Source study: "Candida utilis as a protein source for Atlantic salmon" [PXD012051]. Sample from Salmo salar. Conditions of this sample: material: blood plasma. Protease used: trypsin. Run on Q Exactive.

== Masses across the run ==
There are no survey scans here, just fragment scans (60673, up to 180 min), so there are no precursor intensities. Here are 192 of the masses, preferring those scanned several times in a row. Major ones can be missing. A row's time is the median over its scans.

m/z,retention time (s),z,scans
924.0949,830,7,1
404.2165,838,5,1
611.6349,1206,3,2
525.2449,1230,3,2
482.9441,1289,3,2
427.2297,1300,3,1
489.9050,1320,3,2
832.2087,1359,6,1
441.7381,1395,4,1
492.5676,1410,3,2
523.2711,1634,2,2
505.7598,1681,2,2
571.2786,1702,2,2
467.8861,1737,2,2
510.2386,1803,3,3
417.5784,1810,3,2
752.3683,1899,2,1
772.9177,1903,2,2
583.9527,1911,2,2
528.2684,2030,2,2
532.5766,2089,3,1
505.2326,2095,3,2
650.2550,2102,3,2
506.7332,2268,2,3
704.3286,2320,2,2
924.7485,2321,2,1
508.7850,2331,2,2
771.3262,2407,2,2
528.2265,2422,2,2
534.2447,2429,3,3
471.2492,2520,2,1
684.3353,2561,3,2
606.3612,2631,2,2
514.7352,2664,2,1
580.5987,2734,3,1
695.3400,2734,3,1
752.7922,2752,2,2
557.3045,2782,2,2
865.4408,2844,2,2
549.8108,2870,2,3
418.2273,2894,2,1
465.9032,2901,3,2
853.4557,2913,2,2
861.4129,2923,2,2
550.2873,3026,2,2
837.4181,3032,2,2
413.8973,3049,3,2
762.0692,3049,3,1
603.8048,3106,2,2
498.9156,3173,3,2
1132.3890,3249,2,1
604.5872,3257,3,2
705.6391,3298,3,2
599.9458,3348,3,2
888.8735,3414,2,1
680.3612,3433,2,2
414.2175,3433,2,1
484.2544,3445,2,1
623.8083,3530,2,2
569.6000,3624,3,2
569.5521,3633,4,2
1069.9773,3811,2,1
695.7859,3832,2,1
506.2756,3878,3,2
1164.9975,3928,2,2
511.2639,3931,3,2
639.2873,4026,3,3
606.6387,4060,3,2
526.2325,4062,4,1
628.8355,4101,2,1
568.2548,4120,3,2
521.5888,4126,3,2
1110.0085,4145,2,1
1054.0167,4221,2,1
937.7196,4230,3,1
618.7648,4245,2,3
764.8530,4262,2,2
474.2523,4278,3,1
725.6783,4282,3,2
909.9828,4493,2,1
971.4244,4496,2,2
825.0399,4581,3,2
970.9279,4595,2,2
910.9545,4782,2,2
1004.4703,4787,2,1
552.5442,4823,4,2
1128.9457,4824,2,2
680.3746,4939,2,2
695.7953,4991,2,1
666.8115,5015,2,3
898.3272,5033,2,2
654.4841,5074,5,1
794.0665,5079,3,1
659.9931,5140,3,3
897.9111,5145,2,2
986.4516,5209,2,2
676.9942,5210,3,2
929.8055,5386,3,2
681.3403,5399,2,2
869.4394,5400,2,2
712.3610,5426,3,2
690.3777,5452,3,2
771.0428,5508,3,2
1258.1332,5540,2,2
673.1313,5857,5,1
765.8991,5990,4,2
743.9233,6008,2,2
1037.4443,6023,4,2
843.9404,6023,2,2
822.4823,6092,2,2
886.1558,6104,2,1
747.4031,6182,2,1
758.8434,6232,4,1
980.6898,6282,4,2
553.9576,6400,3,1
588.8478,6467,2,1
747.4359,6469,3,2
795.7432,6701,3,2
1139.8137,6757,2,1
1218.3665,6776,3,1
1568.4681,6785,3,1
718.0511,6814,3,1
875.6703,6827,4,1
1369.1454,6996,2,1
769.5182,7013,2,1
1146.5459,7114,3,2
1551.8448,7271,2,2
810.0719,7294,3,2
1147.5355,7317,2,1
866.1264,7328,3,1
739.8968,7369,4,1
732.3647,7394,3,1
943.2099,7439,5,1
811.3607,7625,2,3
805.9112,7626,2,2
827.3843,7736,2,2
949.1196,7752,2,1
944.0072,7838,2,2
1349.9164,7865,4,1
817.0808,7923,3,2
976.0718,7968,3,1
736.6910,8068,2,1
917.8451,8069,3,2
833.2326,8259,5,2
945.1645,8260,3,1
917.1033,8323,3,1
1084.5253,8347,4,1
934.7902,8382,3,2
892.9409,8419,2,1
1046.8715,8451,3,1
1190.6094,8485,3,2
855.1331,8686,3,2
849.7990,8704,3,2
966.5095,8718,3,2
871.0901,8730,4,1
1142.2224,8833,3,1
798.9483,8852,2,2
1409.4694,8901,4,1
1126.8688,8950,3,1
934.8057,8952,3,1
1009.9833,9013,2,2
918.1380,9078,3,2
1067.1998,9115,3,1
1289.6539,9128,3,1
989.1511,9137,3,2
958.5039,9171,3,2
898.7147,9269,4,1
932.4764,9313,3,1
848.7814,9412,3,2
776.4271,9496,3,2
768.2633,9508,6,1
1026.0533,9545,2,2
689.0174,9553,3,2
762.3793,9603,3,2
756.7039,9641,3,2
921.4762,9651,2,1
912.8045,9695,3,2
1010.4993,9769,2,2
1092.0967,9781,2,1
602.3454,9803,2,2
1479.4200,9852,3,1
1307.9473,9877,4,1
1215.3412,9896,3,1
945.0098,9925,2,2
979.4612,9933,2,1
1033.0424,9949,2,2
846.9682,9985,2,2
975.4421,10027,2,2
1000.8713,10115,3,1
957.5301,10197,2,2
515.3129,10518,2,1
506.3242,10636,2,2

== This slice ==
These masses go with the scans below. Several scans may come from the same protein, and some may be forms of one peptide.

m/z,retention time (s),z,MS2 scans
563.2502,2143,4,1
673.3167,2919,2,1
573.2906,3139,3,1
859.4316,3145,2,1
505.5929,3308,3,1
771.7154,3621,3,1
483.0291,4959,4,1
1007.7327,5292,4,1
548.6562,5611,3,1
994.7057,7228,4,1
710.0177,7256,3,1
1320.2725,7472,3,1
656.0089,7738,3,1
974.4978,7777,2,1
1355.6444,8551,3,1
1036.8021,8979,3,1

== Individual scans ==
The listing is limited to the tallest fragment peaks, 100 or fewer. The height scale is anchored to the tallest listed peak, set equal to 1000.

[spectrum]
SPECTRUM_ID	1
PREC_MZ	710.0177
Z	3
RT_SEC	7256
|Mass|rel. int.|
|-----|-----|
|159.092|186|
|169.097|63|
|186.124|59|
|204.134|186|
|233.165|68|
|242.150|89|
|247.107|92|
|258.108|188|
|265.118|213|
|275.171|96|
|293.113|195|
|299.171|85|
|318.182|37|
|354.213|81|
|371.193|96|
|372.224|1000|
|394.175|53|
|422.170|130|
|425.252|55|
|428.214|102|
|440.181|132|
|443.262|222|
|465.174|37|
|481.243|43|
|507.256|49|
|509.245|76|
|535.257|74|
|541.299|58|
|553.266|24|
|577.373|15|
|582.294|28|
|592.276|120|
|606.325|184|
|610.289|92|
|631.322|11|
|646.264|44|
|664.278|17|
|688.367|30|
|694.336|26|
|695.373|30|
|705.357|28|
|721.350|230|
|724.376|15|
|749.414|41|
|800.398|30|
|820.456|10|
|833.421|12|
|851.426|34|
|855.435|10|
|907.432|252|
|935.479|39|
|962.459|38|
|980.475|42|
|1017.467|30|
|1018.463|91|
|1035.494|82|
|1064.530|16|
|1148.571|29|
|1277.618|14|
Peptide: EYFIGIQEIQWDYAPAGK (very strong)
Protein: ferroxidase (cp, A0A1S3KL83)
Ion assignments:
mz,ion
372.224,y4
907.432,y8
721.350,y7
443.262,y5
265.118,a2
293.113,b2
258.108,QE internal
204.134,y2
159.092,immonium W
606.325,y6
440.181,b3
422.170,b3-H2O
592.276,b5-H2O
428.214,GIQE internal
371.193,IQE internal
275.171,y3
610.289,b5
1018.463,y9-NH3
242.150,IQ internal
299.171,GIQ internal
1035.494,y9
354.213,y4-H2O
509.245,y9-H2O^2+
535.257,b4-H2O
169.097,AP internal
186.124,y2-H2O
481.243,YFIG internal
980.475,b8
962.459,b8-H2O
465.174,WDY internal
318.182,FIG internal
851.426,b7
1017.467,y9-H2O
1148.571,y10
582.294,a5
705.357,b6-H2O
694.336,y12-H2O^2+
553.266,b4
1064.530,precursor^2+
1277.618,y11
833.421,b7-H2O

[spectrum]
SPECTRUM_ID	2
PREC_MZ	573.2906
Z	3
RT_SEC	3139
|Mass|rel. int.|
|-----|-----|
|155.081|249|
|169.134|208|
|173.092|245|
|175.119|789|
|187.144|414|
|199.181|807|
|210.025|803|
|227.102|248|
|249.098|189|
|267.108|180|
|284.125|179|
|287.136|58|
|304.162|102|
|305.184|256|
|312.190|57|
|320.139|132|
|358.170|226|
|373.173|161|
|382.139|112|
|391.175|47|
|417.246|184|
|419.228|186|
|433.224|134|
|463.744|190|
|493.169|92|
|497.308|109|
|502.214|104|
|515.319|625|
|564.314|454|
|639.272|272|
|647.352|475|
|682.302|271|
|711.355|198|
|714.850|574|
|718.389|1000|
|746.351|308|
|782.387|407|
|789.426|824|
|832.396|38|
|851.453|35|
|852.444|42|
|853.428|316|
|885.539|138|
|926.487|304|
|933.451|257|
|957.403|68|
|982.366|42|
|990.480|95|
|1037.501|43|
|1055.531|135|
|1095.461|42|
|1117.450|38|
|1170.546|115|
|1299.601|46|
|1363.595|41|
Peptide: LLKEDEHAAM(ox)FLER (very strong)
Protein: ferroxidase (cp, A0A1S3KL83)
Ion assignments:
mz,ion
718.389,y6-CH4SO
789.426,y7-CH4SO
199.181,a2
175.119,y1
647.352,y5-CH4SO
564.314,y4
782.387,y6
853.428,y7
746.351,y12^2+
926.487,y8-CH4SO
682.302,y11^2+
169.134,b3-H2O^2+
711.355,y5
417.246,y3
373.173,KED internal
1055.531,y9-CH4SO
433.224,b7^2+
382.139,DEH internal
502.214,KEDE internal
304.162,y2
990.480,y8
287.136,y2-NH3
1299.601,y11-CH4SO
1363.595,y11

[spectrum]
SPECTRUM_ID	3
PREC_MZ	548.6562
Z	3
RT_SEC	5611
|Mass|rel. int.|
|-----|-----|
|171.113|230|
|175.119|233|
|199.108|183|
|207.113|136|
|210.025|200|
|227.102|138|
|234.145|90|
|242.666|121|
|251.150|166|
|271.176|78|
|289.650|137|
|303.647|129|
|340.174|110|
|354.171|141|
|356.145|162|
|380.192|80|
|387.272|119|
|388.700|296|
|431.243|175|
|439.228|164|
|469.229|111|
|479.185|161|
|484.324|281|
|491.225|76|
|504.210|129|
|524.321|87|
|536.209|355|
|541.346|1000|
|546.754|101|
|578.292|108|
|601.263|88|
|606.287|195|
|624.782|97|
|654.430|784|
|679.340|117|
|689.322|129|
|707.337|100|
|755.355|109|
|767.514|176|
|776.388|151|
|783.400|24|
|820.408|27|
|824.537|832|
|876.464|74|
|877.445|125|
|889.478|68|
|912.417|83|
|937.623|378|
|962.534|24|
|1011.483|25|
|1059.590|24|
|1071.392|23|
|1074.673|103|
Peptide: TPEELHLGILGPVIR (very strong)
Protein: ferroxidase (cp, A0A1S3KL83)
Ion assignments:
mz,ion
541.346,y5
824.537,y8
654.430,y6
937.623,y9
484.324,y4
175.119,y1
171.113,a2
606.287,PEELH internal
199.108,b2
767.514,y7
251.150,LH internal
439.228,b8^2+
356.145,PEE internal
354.171,b6^2+
227.102,PE internal
689.322,b6-H2O
877.445,b8
242.666,y4^2+
387.272,y3
679.340,a6
469.229,PEEL internal
1074.673,y10
707.337,b6
524.321,y5-NH3
380.192,ELH internal
271.176,y5^2+

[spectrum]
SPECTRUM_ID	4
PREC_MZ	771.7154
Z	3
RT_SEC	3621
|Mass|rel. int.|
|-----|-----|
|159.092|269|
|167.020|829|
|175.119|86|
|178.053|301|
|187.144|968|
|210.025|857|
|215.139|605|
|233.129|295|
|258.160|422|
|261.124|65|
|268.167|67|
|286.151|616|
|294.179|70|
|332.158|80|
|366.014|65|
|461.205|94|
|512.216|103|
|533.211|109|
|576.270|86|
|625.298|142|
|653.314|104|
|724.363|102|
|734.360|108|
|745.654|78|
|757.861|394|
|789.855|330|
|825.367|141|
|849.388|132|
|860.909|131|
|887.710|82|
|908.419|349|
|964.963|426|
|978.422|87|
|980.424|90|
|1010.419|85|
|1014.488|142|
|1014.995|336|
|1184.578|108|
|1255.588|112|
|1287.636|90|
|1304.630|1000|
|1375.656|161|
Peptide: VWVLSDTHAPTKEDTNC(cam)LAR (strong)
Protein: ferroxidase (cp, A0A1S3KL83)
Ion assignments:
mz,ion
1304.630,y11
286.151,b2
964.963,y17^2+
258.160,a2
908.419,y16^2+
1014.995,y18^2+ isotope
159.092,immonium W
1375.656,y12
1014.488,y18^2+
849.388,y7
734.360,y6
724.363,b13-NH3^2+
978.422,y8
175.119,y1

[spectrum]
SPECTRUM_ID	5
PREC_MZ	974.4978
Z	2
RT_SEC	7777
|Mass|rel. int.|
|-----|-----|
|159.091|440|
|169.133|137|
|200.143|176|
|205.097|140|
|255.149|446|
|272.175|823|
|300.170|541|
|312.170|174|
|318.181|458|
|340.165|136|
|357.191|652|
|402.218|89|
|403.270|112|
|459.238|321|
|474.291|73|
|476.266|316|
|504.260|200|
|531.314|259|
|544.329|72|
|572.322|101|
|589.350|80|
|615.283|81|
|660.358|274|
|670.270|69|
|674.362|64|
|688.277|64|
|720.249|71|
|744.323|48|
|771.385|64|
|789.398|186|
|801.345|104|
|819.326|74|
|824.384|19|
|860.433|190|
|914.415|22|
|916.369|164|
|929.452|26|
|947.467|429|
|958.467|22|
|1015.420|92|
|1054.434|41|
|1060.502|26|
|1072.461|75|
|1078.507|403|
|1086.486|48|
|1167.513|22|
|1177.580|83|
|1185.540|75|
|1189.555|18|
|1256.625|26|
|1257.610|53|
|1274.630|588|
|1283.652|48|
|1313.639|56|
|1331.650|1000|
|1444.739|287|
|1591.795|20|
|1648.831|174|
Peptide: WLGFLGPVMSAEEGDVIK (very strong)
Protein: ferroxidase (cp, A0A1S3KL83)
Ion assignments:
mz,ion
1331.650,y13
272.175,a2
357.191,b3
1274.630,y12
300.170,b2
318.181,LGF internal
159.091,immonium W
947.467,y9
1078.507,y10
476.266,a4
1444.739,y14
660.358,y6
531.314,y5
504.260,b4
860.433,y8
789.398,y7
1648.831,y16
205.097,GF internal
1177.580,y11
615.283,PVMSAE internal
474.291,y4
674.362,b6
771.385,y7-H2O
1313.639,y13-H2O
1257.610,y12-NH3
929.452,y9-H2O
1256.625,y12-H2O
1060.502,y10-H2O
1591.795,y15

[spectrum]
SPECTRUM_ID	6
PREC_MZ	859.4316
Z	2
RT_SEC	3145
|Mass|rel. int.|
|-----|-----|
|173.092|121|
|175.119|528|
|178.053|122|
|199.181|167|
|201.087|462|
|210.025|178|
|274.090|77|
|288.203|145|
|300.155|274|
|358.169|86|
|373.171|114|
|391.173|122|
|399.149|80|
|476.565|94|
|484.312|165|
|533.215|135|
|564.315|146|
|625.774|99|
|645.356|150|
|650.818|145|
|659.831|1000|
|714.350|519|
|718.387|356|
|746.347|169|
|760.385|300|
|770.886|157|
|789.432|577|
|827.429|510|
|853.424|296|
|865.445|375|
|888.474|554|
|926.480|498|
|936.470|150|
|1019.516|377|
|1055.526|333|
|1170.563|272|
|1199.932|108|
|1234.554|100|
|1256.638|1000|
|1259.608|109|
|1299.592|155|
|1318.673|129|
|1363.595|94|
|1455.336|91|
Same neutral mass as scan 2, at another charge and at about the same time. The peaks in common include that scan's y1, y4, y7, y11 and y12^2+.
Peptide: LLKEDEHAAM(ox)FLER (very strong)
Protein: ferroxidase (cp, A0A1S3KL83)
Ion assignments:
mz,ion
175.119,y1
714.350,y12-CH4SO^2+
827.429,precursor-CH4SO^2+
926.480,y8-CH4SO
865.445,b7
718.387,y6-CH4SO
1055.526,y9-CH4SO
853.424,y7
746.347,y12^2+
199.181,a2
484.312,b4
1299.592,y11-CH4SO
936.470,b8
564.315,y4
1234.554,y10
1363.595,y11

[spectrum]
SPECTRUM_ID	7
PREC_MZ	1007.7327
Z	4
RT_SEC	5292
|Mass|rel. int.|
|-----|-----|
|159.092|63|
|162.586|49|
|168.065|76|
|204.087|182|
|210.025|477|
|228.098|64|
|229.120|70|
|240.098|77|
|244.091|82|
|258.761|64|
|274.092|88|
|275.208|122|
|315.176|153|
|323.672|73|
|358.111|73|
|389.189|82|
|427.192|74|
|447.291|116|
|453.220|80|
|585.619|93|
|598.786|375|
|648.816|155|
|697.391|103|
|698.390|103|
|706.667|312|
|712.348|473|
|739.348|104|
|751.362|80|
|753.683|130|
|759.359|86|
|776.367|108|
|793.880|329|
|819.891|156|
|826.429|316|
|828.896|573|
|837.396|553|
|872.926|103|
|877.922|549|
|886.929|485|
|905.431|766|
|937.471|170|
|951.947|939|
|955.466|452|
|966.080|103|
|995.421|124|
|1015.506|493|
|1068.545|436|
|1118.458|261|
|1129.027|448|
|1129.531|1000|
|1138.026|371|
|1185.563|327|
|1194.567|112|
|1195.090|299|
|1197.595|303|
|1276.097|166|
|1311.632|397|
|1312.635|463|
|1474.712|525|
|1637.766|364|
Peptide: ASRPFSMQPHGVQYSVEQSGTLYYNELEESYTAKK isolated at M+3 (very strong)
Protein: ferroxidase (cp, A0A1S3KL83)
Ion assignments:
mz,ion
1129.531,b21-NH3^2+
905.431,b8
828.896,b15-NH3^2+
837.396,b15^2+
877.922,b16-H2O^2+
1474.712,y12
886.929,b16^2+
712.348,b13^2+
1312.635,y11 isotope
955.466,y8
1129.027,b21-H2O^2+
1068.545,y9
1311.632,y11
598.786,b11^2+
1138.026,b21^2+
1637.766,y13
793.880,b14^2+
1185.563,b22-H2O^2+
826.429,y7
1197.595,y10
937.471,y8-H2O
1276.097,b23^2+
315.176,b3
275.208,y2
447.291,y4
1194.567,b22^2+
698.390,y6 isotope
697.391,y6
759.359,b7-H2O
244.091,NE internal
389.189,b7^2+
453.220,b8^2+
323.672,b6^2+
229.120,VE internal

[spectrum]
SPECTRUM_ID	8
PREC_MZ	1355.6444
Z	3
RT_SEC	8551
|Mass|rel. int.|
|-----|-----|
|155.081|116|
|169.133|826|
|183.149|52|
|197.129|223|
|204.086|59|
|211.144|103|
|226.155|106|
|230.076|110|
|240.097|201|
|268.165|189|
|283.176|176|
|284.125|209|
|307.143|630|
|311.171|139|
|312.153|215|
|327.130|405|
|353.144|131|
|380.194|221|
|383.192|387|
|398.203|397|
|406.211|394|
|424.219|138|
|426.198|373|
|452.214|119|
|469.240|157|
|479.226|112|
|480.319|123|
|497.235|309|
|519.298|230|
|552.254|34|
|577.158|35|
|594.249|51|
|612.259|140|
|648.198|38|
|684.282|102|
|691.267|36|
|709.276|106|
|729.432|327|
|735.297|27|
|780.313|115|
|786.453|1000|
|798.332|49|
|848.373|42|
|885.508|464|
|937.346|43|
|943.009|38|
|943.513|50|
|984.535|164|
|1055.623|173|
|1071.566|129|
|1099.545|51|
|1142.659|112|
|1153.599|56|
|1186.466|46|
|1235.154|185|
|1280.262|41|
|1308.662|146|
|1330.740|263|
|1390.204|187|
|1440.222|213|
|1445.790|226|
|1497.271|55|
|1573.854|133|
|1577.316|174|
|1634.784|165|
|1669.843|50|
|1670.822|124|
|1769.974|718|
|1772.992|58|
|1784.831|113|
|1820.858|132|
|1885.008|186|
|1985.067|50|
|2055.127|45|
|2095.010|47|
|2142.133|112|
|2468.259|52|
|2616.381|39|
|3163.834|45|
Peptide: DGGPVADDADC(cam)ITYFYYSAVDPVKDTSSGLVGPLLVC(cam)K (very strong)
Protein: ferroxidase (cp, A0A1S3KL83)
Ion assignments:
mz,ion
786.453,y7
169.133,PV-CO internal
1769.974,y17
307.143,y2
885.508,y8
327.130,b4
398.203,a5
406.211,y3
383.192,PVAD internal
426.198,b5
729.432,y6
497.235,b6
1330.740,y13
519.298,y4
1445.790,y14
197.129,PV internal
312.153,VDP internal
1440.222,y26^2+
268.165,PVA internal
1885.008,y18
1055.623,y10
469.240,a6
612.259,b7
311.171,GGPV internal
1573.854,y15
1071.566,y21^2+
155.081,GP internal
780.313,b9-H2O
1784.831,y32^2+
1142.659,y11
479.226,b6-H2O
2142.133,y21
230.076,b3
709.276,b8-H2O
211.144,PL internal
183.149,PL-CO internal
2468.259,y23
594.249,b7-H2O
943.513,y18^2+ isotope
1669.843,y30^2+
798.332,b9
1186.466,b12
2055.127,y20
943.009,y18^2+

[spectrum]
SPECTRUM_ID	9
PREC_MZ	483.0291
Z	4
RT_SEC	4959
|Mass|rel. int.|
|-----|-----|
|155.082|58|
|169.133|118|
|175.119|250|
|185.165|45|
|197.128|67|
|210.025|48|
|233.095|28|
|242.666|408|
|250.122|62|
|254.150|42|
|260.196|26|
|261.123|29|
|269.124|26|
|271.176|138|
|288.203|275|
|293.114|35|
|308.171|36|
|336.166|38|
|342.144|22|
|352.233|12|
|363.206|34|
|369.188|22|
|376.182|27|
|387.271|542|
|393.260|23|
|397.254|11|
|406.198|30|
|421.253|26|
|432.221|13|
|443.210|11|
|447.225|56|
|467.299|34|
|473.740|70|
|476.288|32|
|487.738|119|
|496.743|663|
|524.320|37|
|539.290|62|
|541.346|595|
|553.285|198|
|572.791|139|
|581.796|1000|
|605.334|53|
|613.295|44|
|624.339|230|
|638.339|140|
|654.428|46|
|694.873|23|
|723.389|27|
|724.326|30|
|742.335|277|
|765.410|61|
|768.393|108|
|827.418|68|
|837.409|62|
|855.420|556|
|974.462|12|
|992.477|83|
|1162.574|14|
Relative to scan 3, this peptide measures about 285.14 Da heavier. Shared peaks include that scan's y1, y3, y4^2+, y5, y5^2+ and y6. Moved by the same mass, divided by the ion's charge: scan 3's b6 to 992.477 (b8 here), b6^2+ to 496.743 (b8^2+ here), b8 to 1162.574 (b10 here), b8^2+ to 581.796 (b10^2+ here).
Peptide: ERTPEELHLGILGPVIR (very strong)
Protein: ferroxidase (cp, A0A1S3KL83)
Ion assignments:
mz,ion
581.796,b10^2+
496.743,b8^2+
541.346,y5
855.420,b7
387.271,y3
242.666,y4^2+
742.335,b6
288.203,y2
175.119,y1
553.285,b9^2+
638.339,b11^2+
572.791,b10-H2O^2+
271.176,y5^2+
487.738,b8-H2O^2+
169.133,PV-CO internal
992.477,b8
197.128,PV internal
837.409,b7-H2O
155.082,GP internal
654.428,y6
613.295,b5
254.150,GPV internal
524.320,y5-NH3
308.171,HLG internal
467.299,y4-NH3
724.326,b6-H2O
723.389,b13^2+
421.253,LHLG internal
269.124,b2-NH3
694.873,b12^2+
1162.574,b10
974.462,b8-H2O

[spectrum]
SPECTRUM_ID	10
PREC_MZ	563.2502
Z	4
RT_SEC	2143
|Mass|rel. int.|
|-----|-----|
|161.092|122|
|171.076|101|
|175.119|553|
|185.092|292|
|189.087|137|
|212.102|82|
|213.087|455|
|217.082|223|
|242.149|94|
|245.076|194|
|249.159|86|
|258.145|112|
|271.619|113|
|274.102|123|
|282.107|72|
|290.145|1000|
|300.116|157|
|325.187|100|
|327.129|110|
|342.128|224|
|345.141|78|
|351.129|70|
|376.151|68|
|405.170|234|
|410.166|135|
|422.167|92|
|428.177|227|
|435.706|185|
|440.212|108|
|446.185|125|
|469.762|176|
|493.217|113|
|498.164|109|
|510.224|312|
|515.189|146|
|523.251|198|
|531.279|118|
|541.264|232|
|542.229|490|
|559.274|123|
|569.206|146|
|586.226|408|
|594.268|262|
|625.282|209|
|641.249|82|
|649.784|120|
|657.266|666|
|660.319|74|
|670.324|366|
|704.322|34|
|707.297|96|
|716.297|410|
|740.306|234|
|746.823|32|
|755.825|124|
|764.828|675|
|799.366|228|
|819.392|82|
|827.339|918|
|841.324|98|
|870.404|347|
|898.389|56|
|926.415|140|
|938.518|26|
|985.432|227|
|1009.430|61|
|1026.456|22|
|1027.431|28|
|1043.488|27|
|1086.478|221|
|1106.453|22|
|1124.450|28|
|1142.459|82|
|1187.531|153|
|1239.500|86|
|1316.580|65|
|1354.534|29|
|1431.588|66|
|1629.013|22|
Peptide: TSEGALYPDETTDAEKHDDR (very strong)
Protein: ferroxidase (cp, A0A1S3KL83)
Ion assignments:
mz,ion
290.145,y2
764.828,y13^2+
175.119,y1
542.229,y4
213.087,PD internal
716.297,y12^2+
670.324,y5
870.404,y7
510.224,y13^3+
185.092,PD-CO internal
594.268,y10^2+
405.170,y3
541.264,b6-H2O
799.366,y6
985.432,y8
428.177,b5-H2O
342.128,PDE internal
217.082,SE internal
1086.478,y9
245.076,DE internal
435.706,y7^2+
300.116,b3-H2O
1187.531,y10
189.087,b2
446.185,b5
755.825,y13-H2O^2+
274.102,SEG internal
559.274,b6
161.092,a2
649.784,y11-H2O^2+
531.279,a6
271.619,y4^2+
493.217,y8^2+
258.145,EK internal
171.076,b2-H2O
707.297,y12-H2O^2+
242.149,GAL internal
819.392,b8
345.141,SEGA internal
376.151,YPD internal
1431.588,y12
1316.580,y11
704.322,b7-H2O

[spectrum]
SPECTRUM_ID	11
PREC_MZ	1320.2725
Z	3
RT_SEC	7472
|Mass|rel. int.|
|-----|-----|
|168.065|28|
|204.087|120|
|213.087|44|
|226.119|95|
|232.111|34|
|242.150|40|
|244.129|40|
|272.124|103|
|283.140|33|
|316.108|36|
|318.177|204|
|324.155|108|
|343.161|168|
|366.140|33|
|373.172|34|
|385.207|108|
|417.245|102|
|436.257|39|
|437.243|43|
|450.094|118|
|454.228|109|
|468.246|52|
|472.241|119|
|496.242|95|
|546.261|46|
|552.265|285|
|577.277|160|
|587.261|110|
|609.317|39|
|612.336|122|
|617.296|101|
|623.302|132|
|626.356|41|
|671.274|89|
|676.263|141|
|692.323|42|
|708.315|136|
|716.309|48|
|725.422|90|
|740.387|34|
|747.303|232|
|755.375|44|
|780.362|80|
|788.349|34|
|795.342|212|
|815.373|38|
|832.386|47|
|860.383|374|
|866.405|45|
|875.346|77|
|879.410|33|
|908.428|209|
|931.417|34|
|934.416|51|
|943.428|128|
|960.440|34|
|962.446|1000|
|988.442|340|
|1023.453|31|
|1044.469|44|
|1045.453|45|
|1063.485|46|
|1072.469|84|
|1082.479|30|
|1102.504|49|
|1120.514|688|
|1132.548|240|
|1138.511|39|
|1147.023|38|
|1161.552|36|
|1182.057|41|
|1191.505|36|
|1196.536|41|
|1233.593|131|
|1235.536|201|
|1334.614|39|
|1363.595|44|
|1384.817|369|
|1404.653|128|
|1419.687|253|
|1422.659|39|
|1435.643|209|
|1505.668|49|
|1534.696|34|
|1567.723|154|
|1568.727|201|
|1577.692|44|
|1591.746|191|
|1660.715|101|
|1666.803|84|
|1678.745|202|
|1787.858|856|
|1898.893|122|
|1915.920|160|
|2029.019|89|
Peptide: VDKEDEAFQESNLMHSIN(deam)GFVYGNLPDLSMC(cam)VGNK (weak); else VDKEDEAFQESNLMHSINGFVYGNLPDLSMC(cam)VGNK isolated at M+1 (very weak)
Protein: ferroxidase (cp, A0A1S3KL83)
Ion assignments for the first candidate:
mz,ion
1120.514,y10
795.342,y7
908.428,y8
318.177,y3
1568.727,y14 isotope
577.277,y5
1567.723,y14
708.315,y6
1233.593,y11
1404.653,y13
472.241,b4
587.261,b5
454.228,b4-H2O
417.245,y4
617.296,y11^2+
1666.803,y15
934.416,b8
1505.668,b13
1102.504,y10-H2O
716.309,b6
1045.453,b9-NH3
1363.595,b24^2+
1044.469,b9-H2O
1196.536,b21^2+
244.129,y2-NH3
1138.511,b20-NH3^2+
1147.023,b20^2+
1191.505,b10
373.172,DKE internal
1023.453,y9

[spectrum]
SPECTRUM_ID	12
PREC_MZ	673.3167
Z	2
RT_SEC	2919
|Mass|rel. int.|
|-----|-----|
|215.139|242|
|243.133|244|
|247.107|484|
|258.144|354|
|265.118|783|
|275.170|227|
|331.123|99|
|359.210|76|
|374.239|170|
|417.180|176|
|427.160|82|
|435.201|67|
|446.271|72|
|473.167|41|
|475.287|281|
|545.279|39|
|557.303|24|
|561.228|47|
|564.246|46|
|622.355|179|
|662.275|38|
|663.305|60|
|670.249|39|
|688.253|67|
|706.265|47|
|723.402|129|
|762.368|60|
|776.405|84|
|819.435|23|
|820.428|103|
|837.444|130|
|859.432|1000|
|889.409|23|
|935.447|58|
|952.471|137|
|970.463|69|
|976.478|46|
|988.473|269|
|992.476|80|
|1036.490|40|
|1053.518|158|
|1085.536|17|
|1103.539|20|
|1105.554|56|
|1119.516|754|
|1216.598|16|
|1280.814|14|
Peptide: EYTDNTFTVQK (very strong)
Protein: ferroxidase (cp, A0A1S3KL83)
Ion assignments:
mz,ion
265.118,a2
258.144,y2-NH3
475.287,y4
275.170,y2
622.355,y5
374.239,y3
1053.518,y9
952.471,y8
837.444,y7
723.402,y6
331.123,TDN internal
935.447,y8-NH3
706.265,b6-H2O
1036.490,y9-NH3
819.435,y7-H2O

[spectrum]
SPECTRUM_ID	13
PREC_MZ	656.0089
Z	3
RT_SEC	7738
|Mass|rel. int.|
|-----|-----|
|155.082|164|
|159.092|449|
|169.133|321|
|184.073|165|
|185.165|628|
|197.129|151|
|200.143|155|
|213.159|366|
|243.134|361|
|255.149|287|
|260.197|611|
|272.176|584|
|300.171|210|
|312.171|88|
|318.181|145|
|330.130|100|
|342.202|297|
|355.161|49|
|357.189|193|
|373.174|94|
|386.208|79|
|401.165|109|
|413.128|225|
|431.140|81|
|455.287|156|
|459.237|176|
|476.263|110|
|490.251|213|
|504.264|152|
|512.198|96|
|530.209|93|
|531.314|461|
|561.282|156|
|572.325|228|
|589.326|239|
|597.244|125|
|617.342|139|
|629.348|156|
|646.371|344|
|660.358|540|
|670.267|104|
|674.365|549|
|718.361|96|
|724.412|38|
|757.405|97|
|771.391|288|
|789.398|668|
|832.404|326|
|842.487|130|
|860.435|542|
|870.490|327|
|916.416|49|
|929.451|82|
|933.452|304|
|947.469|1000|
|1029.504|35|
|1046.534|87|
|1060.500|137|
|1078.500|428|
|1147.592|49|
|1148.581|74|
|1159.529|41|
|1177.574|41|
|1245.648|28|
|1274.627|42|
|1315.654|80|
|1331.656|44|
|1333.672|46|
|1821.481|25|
Peptide: WLGFLGP(ox)VMSAEEGDVIK isolated at M+2 (moderate); else WLGFLGPVM(ox)SAEEGDVIK isolated at M+2 (very weak)
Protein: ferroxidase (cp, A0A1S3KL83)
Ion assignments for the first candidate:
mz,ion
947.469,y9
789.398,y7
185.165,VI-CO internal
260.197,y2
272.176,a2
674.365,b6
860.435,y8
660.358,y6
531.314,y5
159.092,immonium W
1078.500,y10
213.159,VI internal
646.371,a6
771.391,y7-H2O
300.171,b2
357.189,b3
504.264,b4
318.181,LGF internal
617.342,b5
1060.500,y10-H2O
476.263,a4
401.165,EGDV internal
330.130,AEE internal
929.451,y9-H2O
431.140,EEGD internal
1177.574,y11

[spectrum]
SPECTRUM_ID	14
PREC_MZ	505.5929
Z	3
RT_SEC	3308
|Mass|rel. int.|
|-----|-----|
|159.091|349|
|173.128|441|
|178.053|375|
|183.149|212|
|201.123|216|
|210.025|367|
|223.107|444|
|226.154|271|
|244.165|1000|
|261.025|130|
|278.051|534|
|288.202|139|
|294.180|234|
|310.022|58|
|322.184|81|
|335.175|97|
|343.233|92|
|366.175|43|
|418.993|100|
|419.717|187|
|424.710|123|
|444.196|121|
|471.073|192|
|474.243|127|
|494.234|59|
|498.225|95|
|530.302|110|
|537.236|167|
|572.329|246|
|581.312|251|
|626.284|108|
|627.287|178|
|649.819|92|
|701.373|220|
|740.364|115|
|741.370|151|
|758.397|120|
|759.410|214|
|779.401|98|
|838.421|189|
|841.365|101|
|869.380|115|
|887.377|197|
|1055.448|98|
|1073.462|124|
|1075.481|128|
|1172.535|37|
Peptide: PGTTHTYEWVVPK (moderate)
Protein: ferroxidase (cp, A0A1S3KL83), if the peptide is right
Ion assignments:
mz,ion
244.165,y2
159.091,immonium W
226.154,y2-H2O
537.236,b9^2+
1073.462,b9
444.196,b8^2+
869.380,b8-H2O
1055.448,b9-H2O
343.233,y3
494.234,b5
1172.535,b10

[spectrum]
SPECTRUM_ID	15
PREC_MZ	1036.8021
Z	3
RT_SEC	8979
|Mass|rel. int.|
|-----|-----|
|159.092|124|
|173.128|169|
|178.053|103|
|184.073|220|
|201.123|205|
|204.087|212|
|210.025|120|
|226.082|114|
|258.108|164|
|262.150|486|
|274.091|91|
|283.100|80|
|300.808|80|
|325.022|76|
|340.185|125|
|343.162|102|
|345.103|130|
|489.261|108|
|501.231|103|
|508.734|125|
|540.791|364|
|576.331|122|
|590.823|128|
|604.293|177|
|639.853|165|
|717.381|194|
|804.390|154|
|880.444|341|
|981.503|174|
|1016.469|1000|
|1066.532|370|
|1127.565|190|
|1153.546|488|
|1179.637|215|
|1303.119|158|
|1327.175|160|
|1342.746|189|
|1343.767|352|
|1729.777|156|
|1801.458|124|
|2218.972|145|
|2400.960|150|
Peptide: AADYSYVLM(ox)FTVSDENMSWYLDDNIK isolated at M+2 (weak); else AADYSYVLMFTVSDENM(ox)SWYLDDNIK isolated at M+2 (very weak)
Protein: ferroxidase (cp, A0A1S3KL83)
Ion assignments for the first candidate:
mz,ion
1153.546,y9
1066.532,y8
880.444,y7
717.381,y6
604.293,y5
258.108,b3
345.103,DDN internal
159.092,immonium W
489.261,y4
343.162,DNI internal

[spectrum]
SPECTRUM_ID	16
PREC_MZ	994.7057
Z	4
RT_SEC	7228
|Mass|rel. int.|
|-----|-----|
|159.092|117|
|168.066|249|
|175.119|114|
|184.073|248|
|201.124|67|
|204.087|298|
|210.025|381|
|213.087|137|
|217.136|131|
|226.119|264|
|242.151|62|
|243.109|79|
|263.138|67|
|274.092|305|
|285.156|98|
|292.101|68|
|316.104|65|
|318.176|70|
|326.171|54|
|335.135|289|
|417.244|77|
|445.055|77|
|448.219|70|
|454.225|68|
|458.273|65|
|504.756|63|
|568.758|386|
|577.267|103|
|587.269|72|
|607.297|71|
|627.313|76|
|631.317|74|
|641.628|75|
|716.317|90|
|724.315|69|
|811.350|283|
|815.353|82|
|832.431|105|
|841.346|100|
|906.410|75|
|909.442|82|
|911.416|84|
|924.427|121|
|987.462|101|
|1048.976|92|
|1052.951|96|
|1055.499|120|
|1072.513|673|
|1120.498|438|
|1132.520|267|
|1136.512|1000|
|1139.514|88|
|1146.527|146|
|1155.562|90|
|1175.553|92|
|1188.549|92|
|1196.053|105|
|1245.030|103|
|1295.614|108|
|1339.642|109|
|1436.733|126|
Peptide: VDKEDEAFQESNLMHSINGFVYGNLPDLSM(ox)C(cam)VGNK isolated at M+2 (moderate); else VDKEDEAFQESNLMHSINGFVYGN(deam)LPDLSM(ox)C(cam)VGNK isolated at M+1 (very weak)
Protein: ferroxidase (cp, A0A1S3KL83)
Ion assignments for the first candidate:
mz,ion
1136.512,y10
1072.513,y10-CH4SO
568.758,y10^2+
335.135,YGN internal
811.350,y7
1146.527,b20^2+
924.427,y8
1339.642,y24-H2O^2+
1196.053,b21^2+
577.267,y5
987.462,b17^2+
285.156,ING internal
1048.976,y19-NH3^2+
716.317,b6
417.244,y4
906.410,y8-H2O
587.269,b5
318.176,y3
448.219,YGNL internal
724.315,y6
454.225,b4-H2O
326.171,b3-NH3

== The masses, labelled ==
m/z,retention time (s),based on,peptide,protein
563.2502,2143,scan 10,TSEGALYPDETTDAEKHDDR,ferroxidase (A0A1S3KL83)
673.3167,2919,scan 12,EYTDNTFTVQK,ferroxidase (A0A1S3KL83)
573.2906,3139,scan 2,LLKEDEHAAM(ox)FLER,ferroxidase (A0A1S3KL83)
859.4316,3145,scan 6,LLKEDEHAAM(ox)FLER,ferroxidase (A0A1S3KL83)
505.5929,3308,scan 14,PGTTHTYEWVVPK (uncertain),"ferroxidase (A0A1S3KL83), if the peptide is right"
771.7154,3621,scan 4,VWVLSDTHAPTKEDTNC(cam)LAR,ferroxidase (A0A1S3KL83)
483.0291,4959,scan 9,ERTPEELHLGILGPVIR,ferroxidase (A0A1S3KL83)
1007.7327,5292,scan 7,ASRPFSMQPHGVQYSVEQSGTLYYNELEESYTAKK isolated at M+3,ferroxidase (A0A1S3KL83)
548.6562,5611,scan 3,TPEELHLGILGPVIR,ferroxidase (A0A1S3KL83)
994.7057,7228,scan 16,VDKEDEAFQESNLMHSINGFVYGNLPDLSM(ox)C(cam)VGNK isolated at M+2 (uncertain),ferroxidase (A0A1S3KL83)
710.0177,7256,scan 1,EYFIGIQEIQWDYAPAGK,ferroxidase (A0A1S3KL83)
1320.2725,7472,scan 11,VDKEDEAFQESNLMHSIN(deam)GFVYGNLPDLSMC(cam)VGNK (modification uncertain),ferroxidase (A0A1S3KL83)
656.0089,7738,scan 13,WLGFLGP(ox)VMSAEEGDVIK isolated at M+2 (site uncertain),ferroxidase (A0A1S3KL83)
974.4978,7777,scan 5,WLGFLGPVMSAEEGDVIK,ferroxidase (A0A1S3KL83)
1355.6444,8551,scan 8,DGGPVADDADC(cam)ITYFYYSAVDPVKDTSSGLVGPLLVC(cam)K,ferroxidase (A0A1S3KL83)
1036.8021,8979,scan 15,AADYSYVLM(ox)FTVSDENMSWYLDDNIK isolated at M+2 (site uncertain),ferroxidase (A0A1S3KL83)

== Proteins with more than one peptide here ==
- Scans 1, 2, 3, 4, 5, 6, 7, 8, 9, 10, 11, 12, 13, 15 and 16: 12 peptides of ferroxidase (cp, A0A1S3KL83). These scans cover residues 24-41, 48-61, 92-109, 132-151, 161-180, 215-240, 290-324, 469-496, 511-545 and 579-616 of its 1122 residues. Scan 14 may belong here too.